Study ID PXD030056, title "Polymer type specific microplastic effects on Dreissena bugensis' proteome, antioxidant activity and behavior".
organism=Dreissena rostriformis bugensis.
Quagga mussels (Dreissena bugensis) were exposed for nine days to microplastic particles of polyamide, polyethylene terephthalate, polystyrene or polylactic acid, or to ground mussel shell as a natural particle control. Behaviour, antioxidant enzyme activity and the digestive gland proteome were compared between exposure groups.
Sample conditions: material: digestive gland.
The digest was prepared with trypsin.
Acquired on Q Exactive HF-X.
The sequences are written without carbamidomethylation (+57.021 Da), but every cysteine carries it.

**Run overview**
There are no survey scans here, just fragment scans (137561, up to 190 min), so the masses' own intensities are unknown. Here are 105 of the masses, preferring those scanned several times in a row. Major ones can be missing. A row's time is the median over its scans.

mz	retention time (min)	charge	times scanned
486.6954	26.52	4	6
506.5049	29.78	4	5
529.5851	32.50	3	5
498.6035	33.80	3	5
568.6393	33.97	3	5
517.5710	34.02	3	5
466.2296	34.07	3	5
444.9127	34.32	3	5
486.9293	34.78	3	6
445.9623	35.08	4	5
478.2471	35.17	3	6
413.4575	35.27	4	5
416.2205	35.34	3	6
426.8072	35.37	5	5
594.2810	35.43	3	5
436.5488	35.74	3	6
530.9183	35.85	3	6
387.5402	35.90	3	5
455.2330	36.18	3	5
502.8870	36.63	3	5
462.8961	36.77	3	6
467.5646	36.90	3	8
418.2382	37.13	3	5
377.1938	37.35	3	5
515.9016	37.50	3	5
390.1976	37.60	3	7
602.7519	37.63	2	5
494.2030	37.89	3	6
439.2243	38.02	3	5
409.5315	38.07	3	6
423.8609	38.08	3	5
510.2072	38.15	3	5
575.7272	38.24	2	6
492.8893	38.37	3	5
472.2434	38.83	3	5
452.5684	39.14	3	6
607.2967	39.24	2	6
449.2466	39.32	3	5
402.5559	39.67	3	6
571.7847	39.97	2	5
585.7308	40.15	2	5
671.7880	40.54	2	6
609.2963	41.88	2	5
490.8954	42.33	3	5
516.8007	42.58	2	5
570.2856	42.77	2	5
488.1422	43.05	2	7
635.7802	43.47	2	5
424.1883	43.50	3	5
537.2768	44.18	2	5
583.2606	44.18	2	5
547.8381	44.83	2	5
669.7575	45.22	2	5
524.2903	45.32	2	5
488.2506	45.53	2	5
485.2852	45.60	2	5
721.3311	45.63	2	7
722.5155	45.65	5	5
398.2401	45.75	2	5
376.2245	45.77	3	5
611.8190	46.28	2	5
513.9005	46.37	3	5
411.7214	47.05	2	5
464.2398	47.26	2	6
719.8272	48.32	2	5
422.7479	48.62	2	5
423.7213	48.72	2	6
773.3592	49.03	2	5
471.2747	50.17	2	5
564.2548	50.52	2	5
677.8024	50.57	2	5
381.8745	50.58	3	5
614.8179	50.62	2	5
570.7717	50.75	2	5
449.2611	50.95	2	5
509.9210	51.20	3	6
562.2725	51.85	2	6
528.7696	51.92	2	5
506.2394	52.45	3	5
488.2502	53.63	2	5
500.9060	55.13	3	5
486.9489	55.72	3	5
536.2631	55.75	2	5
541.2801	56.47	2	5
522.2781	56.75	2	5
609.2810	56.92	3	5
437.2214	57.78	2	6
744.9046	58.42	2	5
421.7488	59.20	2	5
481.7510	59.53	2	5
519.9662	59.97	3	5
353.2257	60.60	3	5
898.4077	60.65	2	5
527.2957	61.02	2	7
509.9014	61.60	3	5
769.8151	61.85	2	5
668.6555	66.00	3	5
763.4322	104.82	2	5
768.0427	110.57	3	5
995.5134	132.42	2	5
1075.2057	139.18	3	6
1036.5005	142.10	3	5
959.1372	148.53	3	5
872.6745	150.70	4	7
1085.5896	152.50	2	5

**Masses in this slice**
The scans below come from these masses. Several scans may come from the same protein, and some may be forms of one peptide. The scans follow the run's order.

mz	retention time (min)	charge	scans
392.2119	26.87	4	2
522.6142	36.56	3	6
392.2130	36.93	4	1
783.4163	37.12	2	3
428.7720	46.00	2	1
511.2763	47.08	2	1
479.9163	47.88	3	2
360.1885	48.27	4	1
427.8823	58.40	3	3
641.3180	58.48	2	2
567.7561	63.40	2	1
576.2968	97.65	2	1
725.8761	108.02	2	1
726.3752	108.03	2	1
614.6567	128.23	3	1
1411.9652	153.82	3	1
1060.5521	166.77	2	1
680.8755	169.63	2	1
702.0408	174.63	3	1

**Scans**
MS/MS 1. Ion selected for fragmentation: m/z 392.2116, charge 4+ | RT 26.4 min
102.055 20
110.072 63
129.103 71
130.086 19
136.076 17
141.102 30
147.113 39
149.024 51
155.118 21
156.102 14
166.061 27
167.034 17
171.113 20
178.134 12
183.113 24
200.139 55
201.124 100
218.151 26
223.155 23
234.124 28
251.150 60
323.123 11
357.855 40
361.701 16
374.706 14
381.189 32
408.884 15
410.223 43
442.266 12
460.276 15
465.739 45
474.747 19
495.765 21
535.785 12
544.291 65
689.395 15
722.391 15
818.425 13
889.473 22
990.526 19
Peptide: DLLHPTAEEEKRK
Assignment confidence: high
Fragment assignments: imm. E = 102.055 | imm. H = 110.072 | y1-H2O = 129.103 | y1-NH3 = 130.086 | y1 = 147.113 | a2 = 201.124 | b7++ = 374.706 | y10+++ = 408.884 | y8++ = 495.765 | y9-NH3++ = 535.785 | y9++ = 544.291 | y5 = 689.395 | y7 = 889.473 | y8 = 990.526

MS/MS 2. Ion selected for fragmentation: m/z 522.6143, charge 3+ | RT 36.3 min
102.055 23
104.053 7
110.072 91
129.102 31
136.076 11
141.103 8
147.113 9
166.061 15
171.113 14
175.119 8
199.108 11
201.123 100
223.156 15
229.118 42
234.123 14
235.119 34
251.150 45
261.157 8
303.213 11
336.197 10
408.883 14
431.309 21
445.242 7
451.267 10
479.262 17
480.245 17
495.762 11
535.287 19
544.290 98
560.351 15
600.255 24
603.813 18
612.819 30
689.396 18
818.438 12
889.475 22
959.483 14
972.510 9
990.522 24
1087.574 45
Same neutral mass as scan 1, in a different charge state, but 10 min later. The peaks in common include scan 1's y1, y5, y7, y8, y8++, y9++ and y10+++.
Peptide: DLLHPTAEEEKRK
Assignment confidence: high
Fragment assignments: imm. E = 102.055 | imm. H = 110.072 | y1-H2O = 129.102 | y1 = 147.113 | PT-CO internal = 171.113 | PT internal = 199.108 | a2 = 201.123 | LH-CO internal = 223.156 | b2 = 229.118 | HP internal = 235.119 | LH internal = 251.150 | y2 = 303.213 | y5-H2O++ = 336.197 | y10+++ = 408.883 | y3 = 431.309 | y7++ = 445.242 | a4 = 451.267 | b4 = 479.262 | y8++ = 495.762 | y9-H2O++ = 535.287 | y9++ = 544.290 | y4 = 560.351 | y10-H2O++ = 603.813 | y10++ = 612.819 | y5 = 689.396 | y6 = 818.438 | y7 = 889.475 | y8-H2O = 972.510 | y8 = 990.522 | y9 = 1087.574

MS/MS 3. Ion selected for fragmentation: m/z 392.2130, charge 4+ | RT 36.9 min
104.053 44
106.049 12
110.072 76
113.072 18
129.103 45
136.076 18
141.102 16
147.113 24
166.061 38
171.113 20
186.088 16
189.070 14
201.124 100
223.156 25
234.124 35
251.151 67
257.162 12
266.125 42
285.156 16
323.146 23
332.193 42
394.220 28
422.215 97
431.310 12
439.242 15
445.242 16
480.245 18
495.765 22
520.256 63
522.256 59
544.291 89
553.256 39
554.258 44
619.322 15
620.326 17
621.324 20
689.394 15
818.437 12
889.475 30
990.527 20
Same neutral mass as scan 2, at another charge. Shared peaks include scan 2's y3, y5, y6, y7, y7++, y8, y8++ and y9++.
Peptide: DLLHPTAEEEKRK
Assignment confidence: high
Fragment assignments: imm. H = 110.072 | y1-H2O = 129.103 | y1 = 147.113 | a2 = 201.124 | y3 = 431.310 | y7++ = 445.242 | y8++ = 495.765 | y9++ = 544.291 | y5 = 689.394 | y6 = 818.437 | y7 = 889.475 | y8 = 990.527

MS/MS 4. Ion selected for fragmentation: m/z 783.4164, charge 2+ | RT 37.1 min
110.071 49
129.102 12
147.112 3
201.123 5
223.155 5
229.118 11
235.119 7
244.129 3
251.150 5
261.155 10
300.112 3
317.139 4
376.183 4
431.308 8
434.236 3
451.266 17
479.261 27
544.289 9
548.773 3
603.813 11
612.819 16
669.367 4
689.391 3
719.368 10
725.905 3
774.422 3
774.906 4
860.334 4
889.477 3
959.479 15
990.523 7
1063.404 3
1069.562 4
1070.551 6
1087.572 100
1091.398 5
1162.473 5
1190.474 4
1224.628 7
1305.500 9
Same neutral mass as scan 1, in a different charge state, but 11 min later. Shared peaks include that scan's y1, y5, y7, y8 and y9++.
Peptide: DLLHPTAEEEKRK
Assignment confidence: high
Fragment assignments: imm. H = 110.071 | y1-H2O = 129.102 | y1 = 147.112 | a2 = 201.123 | LH-CO internal = 223.155 | b2 = 229.118 | HP internal = 235.119 | LH internal = 251.150 | y3 = 431.308 | a4 = 451.266 | b4 = 479.261 | y9++ = 544.289 | y10-H2O++ = 603.813 | y10++ = 612.819 | y11++ = 669.367 | y5 = 689.391 | y12++ = 725.905 | p-H2O++ = 774.422 | p-NH3++ = 774.906 | y7 = 889.477 | y8 = 990.523 | y9-H2O = 1069.562 | y9-NH3 = 1070.551 | y9 = 1087.572 | y10 = 1224.628

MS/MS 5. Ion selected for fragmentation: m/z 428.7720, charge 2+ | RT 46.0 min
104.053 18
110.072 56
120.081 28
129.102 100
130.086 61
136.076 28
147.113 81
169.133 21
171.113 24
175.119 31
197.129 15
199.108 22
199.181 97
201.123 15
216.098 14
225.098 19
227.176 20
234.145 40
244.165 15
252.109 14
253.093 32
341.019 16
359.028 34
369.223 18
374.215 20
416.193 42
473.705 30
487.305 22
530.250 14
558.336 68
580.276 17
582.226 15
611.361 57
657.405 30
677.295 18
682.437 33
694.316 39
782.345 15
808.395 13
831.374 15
Peptide: unassigned

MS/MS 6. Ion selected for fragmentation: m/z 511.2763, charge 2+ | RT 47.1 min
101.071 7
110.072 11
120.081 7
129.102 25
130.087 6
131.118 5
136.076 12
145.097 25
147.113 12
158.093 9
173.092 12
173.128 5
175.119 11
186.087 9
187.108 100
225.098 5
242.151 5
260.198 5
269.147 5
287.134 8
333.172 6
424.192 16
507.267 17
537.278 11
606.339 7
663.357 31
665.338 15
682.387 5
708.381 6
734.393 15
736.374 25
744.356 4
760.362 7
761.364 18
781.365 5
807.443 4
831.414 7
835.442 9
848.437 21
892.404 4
Peptide: no reliable match

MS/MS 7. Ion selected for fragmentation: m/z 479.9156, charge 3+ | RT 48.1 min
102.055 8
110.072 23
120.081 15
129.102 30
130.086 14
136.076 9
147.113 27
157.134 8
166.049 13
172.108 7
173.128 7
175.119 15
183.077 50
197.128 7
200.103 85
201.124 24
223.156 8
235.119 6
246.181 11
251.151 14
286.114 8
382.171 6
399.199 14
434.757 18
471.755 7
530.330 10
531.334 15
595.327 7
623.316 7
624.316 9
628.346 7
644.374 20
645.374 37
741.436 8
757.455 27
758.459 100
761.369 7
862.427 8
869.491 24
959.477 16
Relative to scan 4, this peptide measures about 128.09 Da lighter. Moved by the same mass: scan 4's y7 to 761.369 (y6 here), y8 to 862.427 (y7 here), y9 to 959.477 (y8 here).
Peptide: DLLHPTAEEEKR
Assignment confidence: fairly high
Fragment assignments: imm. E = 102.055 | imm. H = 110.072 | y1 = 175.119 | a2 = 201.124 | b11-H2O++ = 623.316 | y6 = 761.369 | y7 = 862.427 | y8 = 959.477

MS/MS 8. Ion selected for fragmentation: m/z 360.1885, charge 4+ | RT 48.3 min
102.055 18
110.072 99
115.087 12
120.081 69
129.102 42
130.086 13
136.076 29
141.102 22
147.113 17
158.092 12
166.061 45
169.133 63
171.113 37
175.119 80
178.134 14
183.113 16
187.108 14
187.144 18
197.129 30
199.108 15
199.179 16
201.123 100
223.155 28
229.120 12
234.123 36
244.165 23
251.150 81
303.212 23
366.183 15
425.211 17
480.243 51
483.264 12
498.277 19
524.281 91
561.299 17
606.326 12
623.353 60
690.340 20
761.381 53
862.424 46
The same neutral mass as scan 7, at another charge and at about the same time. Recurring here: scan 7's y1, y6 and y7.
Peptide: DLLHPTAEEEKR
Assignment confidence: high
Fragment assignments: imm. E = 102.055 | imm. H = 110.072 | y1-NH3 = 158.092 | y1 = 175.119 | a2 = 201.123 | b2 = 229.120 | y2 = 303.212 | y9+++ = 366.183 | y8++ = 480.243 | y4 = 561.299 | y5 = 690.340 | y6 = 761.381 | y7 = 862.424

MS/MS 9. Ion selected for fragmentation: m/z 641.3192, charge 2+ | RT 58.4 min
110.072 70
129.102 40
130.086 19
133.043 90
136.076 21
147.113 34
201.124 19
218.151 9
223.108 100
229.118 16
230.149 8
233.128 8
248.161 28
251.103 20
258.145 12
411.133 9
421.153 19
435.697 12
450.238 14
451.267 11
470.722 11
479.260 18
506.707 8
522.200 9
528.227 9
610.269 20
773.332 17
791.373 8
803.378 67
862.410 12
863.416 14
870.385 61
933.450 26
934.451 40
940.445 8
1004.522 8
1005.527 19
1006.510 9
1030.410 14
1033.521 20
Compared with scan 4, this peptide measures about 284.19 Da lighter. The peaks in common include that scan's b2, b4 and y1. Moved by the same mass, divided by the ion's charge: scan 4's y9 to 803.378 (y7 here), y10 to 940.445 (y8 here), y10++ to 470.722 (y8++ here).
Peptide: DLLHPTAEEEK
Assignment confidence: fairly high
Fragment assignments: imm. H = 110.072 | y1-H2O = 129.102 | y1-NH3 = 130.086 | y1 = 147.113 | a2 = 201.124 | b2 = 229.118 | y2-H2O = 258.145 | a4 = 451.267 | y8++ = 470.722 | b4 = 479.260 | PTAEE internal = 528.227 | y7 = 803.378 | y8 = 940.445
Likely co-fragmented peptide: SYCPYCTMAK [z=2] - y2 = 218.151 | b2 = 251.103 | b3 = 411.133 | y4 = 450.238 | y5 = 610.269 | y6 = 773.332 | y7 = 870.385 | y8 = 1030.410

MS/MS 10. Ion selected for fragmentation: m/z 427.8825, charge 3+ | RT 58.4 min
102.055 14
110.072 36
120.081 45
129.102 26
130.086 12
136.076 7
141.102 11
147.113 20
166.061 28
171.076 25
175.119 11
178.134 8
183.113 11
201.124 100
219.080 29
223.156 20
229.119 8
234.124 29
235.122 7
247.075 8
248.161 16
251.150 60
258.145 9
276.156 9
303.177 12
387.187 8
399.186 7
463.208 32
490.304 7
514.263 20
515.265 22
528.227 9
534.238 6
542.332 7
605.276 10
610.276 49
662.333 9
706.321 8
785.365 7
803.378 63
Same neutral mass as scan 9, in a different charge state and at about the same time. Recurring here: scan 9's b2, y1 and y7.
Peptide: DLLHPTAEEEK
Assignment confidence: high
Fragment assignments: imm. E = 102.055 | imm. H = 110.072 | y1-H2O = 129.102 | y1-NH3 = 130.086 | y1 = 147.113 | a2 = 201.124 | b2 = 229.119 | y2-H2O = 258.145 | y2 = 276.156 | y3-H2O = 387.187 | PTAE internal = 399.186 | PTAEE internal = 528.227 | y4 = 534.238 | y5 = 605.276 | y6 = 706.321 | y7-H2O = 785.365 | y7 = 803.378

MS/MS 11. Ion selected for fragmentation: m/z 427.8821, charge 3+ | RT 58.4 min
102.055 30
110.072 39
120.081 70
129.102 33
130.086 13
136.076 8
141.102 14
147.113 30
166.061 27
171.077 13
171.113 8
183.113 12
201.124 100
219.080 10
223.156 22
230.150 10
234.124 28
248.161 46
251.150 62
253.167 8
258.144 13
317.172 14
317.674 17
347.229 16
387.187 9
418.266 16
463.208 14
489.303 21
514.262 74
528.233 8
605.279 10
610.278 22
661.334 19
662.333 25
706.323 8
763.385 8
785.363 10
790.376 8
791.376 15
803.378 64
The same precursor as scan 10 and at about the same time. Shared peaks include that scan's y1, y5, y6 and y7.
Peptide: DLLHPTAEEEK
Assignment confidence: fairly high
Fragment assignments: imm. E = 102.055 | imm. H = 110.072 | y1-H2O = 129.102 | y1-NH3 = 130.086 | y1 = 147.113 | a2 = 201.124 | y2-H2O = 258.144 | y3-H2O = 387.187 | PTAEE internal = 528.233 | y5 = 605.279 | y6 = 706.323 | y7-H2O = 785.363 | y7 = 803.378

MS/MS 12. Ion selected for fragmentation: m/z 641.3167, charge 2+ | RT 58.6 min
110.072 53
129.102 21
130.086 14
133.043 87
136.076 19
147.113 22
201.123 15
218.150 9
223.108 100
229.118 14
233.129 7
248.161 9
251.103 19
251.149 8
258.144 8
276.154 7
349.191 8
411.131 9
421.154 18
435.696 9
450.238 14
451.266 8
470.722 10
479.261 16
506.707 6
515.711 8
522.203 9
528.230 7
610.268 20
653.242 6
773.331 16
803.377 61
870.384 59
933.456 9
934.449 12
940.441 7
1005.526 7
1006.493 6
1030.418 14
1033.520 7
Same precursor as scan 9 and at about the same time. The peaks in common include that scan's b2, b4, y1, y7, y8 and y8++.
Peptide: DLLHPTAEEEK
Assignment confidence: high
Fragment assignments: imm. H = 110.072 | y1-H2O = 129.102 | y1-NH3 = 130.086 | y1 = 147.113 | a2 = 201.123 | b2 = 229.118 | y2-H2O = 258.144 | y2 = 276.154 | a4 = 451.266 | y8++ = 470.722 | b4 = 479.261 | PTAEE internal = 528.230 | y7 = 803.377 | y8 = 940.441
Likely co-fragmented peptide: SYCPYCTMAK [z=2] - y2 = 218.150 | b2 = 251.103 | y3 = 349.191 | b3 = 411.131 | y4 = 450.238 | y5 = 610.268 | y6 = 773.331 | y7 = 870.384 | y8 = 1030.418

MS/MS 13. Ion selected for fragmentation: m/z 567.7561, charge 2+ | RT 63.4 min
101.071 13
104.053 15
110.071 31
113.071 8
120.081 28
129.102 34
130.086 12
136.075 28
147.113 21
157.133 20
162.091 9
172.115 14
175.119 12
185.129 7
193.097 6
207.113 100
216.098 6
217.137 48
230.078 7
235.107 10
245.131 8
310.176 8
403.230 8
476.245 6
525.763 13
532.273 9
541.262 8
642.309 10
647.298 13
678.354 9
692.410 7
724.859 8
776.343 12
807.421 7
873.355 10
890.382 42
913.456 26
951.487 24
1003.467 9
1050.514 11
Peptide: MLNEDELRD
Assignment confidence: high
Fragment assignments: imm. M = 104.053 | a2 = 217.137 | b2 = 245.131 | y3 = 403.230 | y4 = 532.273 | y5 = 647.298 | y6 = 776.343 | y7-NH3 = 873.355 | y7 = 890.382 | y8 = 1003.467

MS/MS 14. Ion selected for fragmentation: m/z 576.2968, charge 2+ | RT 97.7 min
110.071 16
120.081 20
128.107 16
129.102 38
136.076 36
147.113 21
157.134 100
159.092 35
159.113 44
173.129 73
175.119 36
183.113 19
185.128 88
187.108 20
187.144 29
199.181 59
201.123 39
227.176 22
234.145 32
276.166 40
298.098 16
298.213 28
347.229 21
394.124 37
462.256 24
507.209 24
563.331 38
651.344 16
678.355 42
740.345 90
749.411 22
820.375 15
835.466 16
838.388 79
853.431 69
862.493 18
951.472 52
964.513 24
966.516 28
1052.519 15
Peptide: VTLCDFQIR
Assignment confidence: high
Fragment assignments: imm. F = 120.081 | a2 = 173.129 | y1 = 175.119 | b2-H2O = 183.113 | b2 = 201.123 | y4 = 563.331 | y5 = 678.355 | y6-H2O = 820.375 | y6 = 838.388 | y7 = 951.472 | y8 = 1052.519

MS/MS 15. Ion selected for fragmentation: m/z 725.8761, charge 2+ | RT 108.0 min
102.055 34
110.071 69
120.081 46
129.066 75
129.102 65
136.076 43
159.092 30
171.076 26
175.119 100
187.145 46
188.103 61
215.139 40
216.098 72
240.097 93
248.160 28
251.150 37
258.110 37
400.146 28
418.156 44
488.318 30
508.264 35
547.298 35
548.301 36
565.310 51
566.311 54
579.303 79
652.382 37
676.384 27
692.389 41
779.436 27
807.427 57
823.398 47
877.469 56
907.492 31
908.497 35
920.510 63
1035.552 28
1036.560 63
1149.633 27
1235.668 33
Peptide: NTSDILMTDLVTK
Assignment confidence: high
Fragment assignments: y1-H2O = 129.102 | a2 = 188.103 | b2 = 216.098 | y2 = 248.160 | b4-H2O = 400.146 | b4 = 418.156 | y6 = 676.384 | y7 = 807.427 | y8 = 920.510

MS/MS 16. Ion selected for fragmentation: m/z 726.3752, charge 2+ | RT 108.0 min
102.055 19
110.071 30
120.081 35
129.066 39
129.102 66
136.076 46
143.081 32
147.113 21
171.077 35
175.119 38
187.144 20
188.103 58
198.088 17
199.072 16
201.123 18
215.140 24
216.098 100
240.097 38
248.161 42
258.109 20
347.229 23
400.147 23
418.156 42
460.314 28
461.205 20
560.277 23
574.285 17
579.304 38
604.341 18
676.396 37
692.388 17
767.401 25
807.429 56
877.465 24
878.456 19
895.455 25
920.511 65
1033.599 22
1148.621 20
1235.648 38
Peptide: NTSDILMTDLVTK at M+1
Assignment confidence: high
Fragment assignments: y1-H2O = 129.102 | y1 = 147.113 | a2 = 188.103 | b2-H2O = 198.088 | b2-NH3 = 199.072 | VT internal = 201.123 | b2 = 216.098 | y2 = 248.161 | y3 = 347.229 | b4-H2O = 400.147 | b4 = 418.156 | y4 = 460.314 | LMTD internal = 461.205 | y6 = 676.396 | y7 = 807.429 | y8 = 920.511 | y9 = 1033.599 | y10 = 1148.621 | y11 = 1235.648

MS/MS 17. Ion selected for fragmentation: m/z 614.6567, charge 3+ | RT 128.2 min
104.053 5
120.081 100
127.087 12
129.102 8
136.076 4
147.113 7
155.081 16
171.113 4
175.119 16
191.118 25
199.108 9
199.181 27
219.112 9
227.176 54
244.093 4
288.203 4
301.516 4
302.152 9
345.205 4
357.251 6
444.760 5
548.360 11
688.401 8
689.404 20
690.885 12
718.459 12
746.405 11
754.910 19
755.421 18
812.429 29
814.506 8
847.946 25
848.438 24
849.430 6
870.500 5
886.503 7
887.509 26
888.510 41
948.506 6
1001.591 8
Peptide: FADQYLRDDGIFLLR
Assignment confidence: high
Fragment assignments: imm. F = 120.081 | imm. Y = 136.076 | GI internal = 171.113 | y1 = 175.119 | a2 = 191.118 | LL-CO internal = 199.181 | b2 = 219.112 | LL internal = 227.176 | DQ internal = 244.093 | y2 = 288.203 | y4 = 548.360 | y11++ = 690.885 | y6 = 718.459 | y12-NH3++ = 746.405 | y12++ = 754.910 | y13++ = 812.429 | y14++ = 847.946 | y8 = 948.506

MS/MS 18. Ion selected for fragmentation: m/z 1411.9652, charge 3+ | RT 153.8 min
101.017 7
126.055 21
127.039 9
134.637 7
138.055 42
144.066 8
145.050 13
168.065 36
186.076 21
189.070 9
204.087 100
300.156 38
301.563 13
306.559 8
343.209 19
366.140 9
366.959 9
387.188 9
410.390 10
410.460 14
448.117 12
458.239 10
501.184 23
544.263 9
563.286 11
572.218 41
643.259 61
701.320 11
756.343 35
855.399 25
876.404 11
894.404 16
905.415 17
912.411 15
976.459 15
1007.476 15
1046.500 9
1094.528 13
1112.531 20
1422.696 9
Peptide: unassigned

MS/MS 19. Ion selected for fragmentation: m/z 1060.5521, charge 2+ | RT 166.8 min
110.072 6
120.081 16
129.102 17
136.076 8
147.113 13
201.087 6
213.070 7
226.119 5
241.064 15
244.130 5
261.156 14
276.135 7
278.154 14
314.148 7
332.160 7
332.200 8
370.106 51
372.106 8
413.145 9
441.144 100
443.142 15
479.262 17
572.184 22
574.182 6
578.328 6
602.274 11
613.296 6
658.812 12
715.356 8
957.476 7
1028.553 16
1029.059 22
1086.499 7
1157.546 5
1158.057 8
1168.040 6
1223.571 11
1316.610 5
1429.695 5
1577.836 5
Peptide: M[+15.9949]LNEDELRDAILLVFANK
Assignment confidence: fairly high
Fragment assignments: imm. F = 120.081 | y1-H2O = 129.102 | y1 = 147.113 | y2-NH3 = 244.130 | y2 = 261.156 | y4 = 479.262 | y5 = 578.328 | b10++ = 602.274 | b11++ = 658.812 | b12++ = 715.356 | p-CH4SO++ = 1028.553 | p-CH4SO++ 13C = 1029.059 | b11 = 1316.610 | b12 = 1429.695

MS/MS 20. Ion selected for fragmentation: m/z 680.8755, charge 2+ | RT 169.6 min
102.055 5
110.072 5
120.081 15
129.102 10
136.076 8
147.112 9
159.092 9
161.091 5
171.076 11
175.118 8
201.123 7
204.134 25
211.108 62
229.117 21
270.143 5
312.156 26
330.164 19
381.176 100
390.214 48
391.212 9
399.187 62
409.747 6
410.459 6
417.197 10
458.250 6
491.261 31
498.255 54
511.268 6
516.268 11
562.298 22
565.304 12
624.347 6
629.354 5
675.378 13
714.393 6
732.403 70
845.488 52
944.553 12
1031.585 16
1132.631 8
Peptide: [+42.0106]-SVTSVLGLATWGK
Assignment confidence: high
Fragment assignments: a1 = 102.055 | y1-H2O = 129.102 | y1 = 147.112 | imm. W = 159.092 | a2 = 201.123 | y2 = 204.134 | b2-H2O = 211.108 | b2 = 229.117 | b3-H2O = 312.156 | b3 = 330.164 | y3 = 390.214 | b4-H2O = 399.187 | b4 = 417.197 | y4 = 491.261 | b5-H2O = 498.255 | b5 = 516.268 | y5 = 562.298 | b6 = 629.354 | y6 = 675.378 | y7-H2O = 714.393 | y7 = 732.403 | y8 = 845.488 | y9 = 944.553 | y10 = 1031.585 | y11 = 1132.631

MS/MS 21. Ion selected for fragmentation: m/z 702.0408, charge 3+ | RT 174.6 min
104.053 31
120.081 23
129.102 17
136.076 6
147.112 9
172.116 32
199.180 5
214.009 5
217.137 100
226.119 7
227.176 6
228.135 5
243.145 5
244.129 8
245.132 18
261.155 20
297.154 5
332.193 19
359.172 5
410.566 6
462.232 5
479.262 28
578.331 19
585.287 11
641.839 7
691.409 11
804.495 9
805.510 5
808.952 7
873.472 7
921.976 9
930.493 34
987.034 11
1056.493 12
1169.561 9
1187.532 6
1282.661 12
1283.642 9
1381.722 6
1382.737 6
Compared with scan 19, this peptide measures about 15.99 Da lighter. Recurring here: that scan's y1, y2, y4 and y5.
Peptide: MLNEDELRDAILLVFANK
Assignment confidence: high
Fragment assignments: imm. M = 104.053 | imm. F = 120.081 | y1-H2O = 129.102 | y1 = 147.112 | IL-CO internal = 199.180 | a2 = 217.137 | IL internal = 227.176 | LN internal = 228.135 | y2-H2O = 243.145 | y2-NH3 = 244.129 | b2 = 245.132 | y2 = 261.155 | y3 = 332.193 | b3 = 359.172 | y4-NH3 = 462.232 | y4 = 479.262 | y5 = 578.331 | y6 = 691.409 | y7 = 804.495 | y14++ = 808.952 | y15++ = 873.472 | y16-NH3++ = 921.976 | y16++ = 930.493 | y17++ = 987.034 | b10 = 1187.532

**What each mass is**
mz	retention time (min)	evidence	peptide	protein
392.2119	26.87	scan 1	DLLHPTAEEEKRK	40S ribosomal protein S27 (A0A9D4M6P5)
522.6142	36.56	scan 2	DLLHPTAEEEKRK	40S ribosomal protein S27 (A0A9D4M6P5)
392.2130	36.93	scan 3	DLLHPTAEEEKRK	40S ribosomal protein S27 (A0A9D4M6P5)
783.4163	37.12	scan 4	DLLHPTAEEEKRK	40S ribosomal protein S27 (A0A9D4M6P5)
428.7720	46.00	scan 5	unknown	-
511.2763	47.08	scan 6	unknown	-
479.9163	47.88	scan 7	DLLHPTAEEEKR	40S ribosomal protein S27 (A0A9D4M6P5)
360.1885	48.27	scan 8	DLLHPTAEEEKR	40S ribosomal protein S27 (A0A9D4M6P5)
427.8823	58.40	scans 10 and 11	DLLHPTAEEEK	40S ribosomal protein S27 (A0A9D4M6P5)
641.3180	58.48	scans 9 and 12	DLLHPTAEEEK	40S ribosomal protein S27 (A0A9D4M6P5)
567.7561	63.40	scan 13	MLNEDELRD	Uncharacterized protein (A0A9D4C3D2)
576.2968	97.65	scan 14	VTLCDFQIR	inx
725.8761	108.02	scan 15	NTSDILMTDLVTK	inx
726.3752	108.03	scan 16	NTSDILMTDLVTK at M+1	inx
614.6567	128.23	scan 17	FADQYLRDDGIFLLR	inx
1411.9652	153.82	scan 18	unknown	-
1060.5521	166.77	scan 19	M[+15.9949]LNEDELRDAILLVFANK	Uncharacterized protein (A0A9D4C3D2)
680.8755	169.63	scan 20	[+42.0106]-SVTSVLGLATWGK	inx
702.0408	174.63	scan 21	MLNEDELRDAILLVFANK	Uncharacterized protein (A0A9D4C3D2)

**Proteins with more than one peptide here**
- Scans 1, 2, 3, 4, 7, 8, 9, 10, 11 and 12: 3 peptides of 40S ribosomal protein S27 (DPMN_033267, A0A9D4M6P5, Dreissena polymorpha). These scans cover residues 6-18 of its 84 residues.
- Scans 13, 19 and 21: 2 peptides of Uncharacterized protein (DPMN_059123, A0A9D4C3D2, Dreissena polymorpha). These scans cover residues 56-73 of its 82 residues.
- Scans 14, 15, 16, 17 and 20: 4 peptides of Innexin (inx, A0A9D4I7S1, Dreissena polymorpha). These scans cover residues 2-14, 256-264, 345-359 and 364-376 of its 401 residues.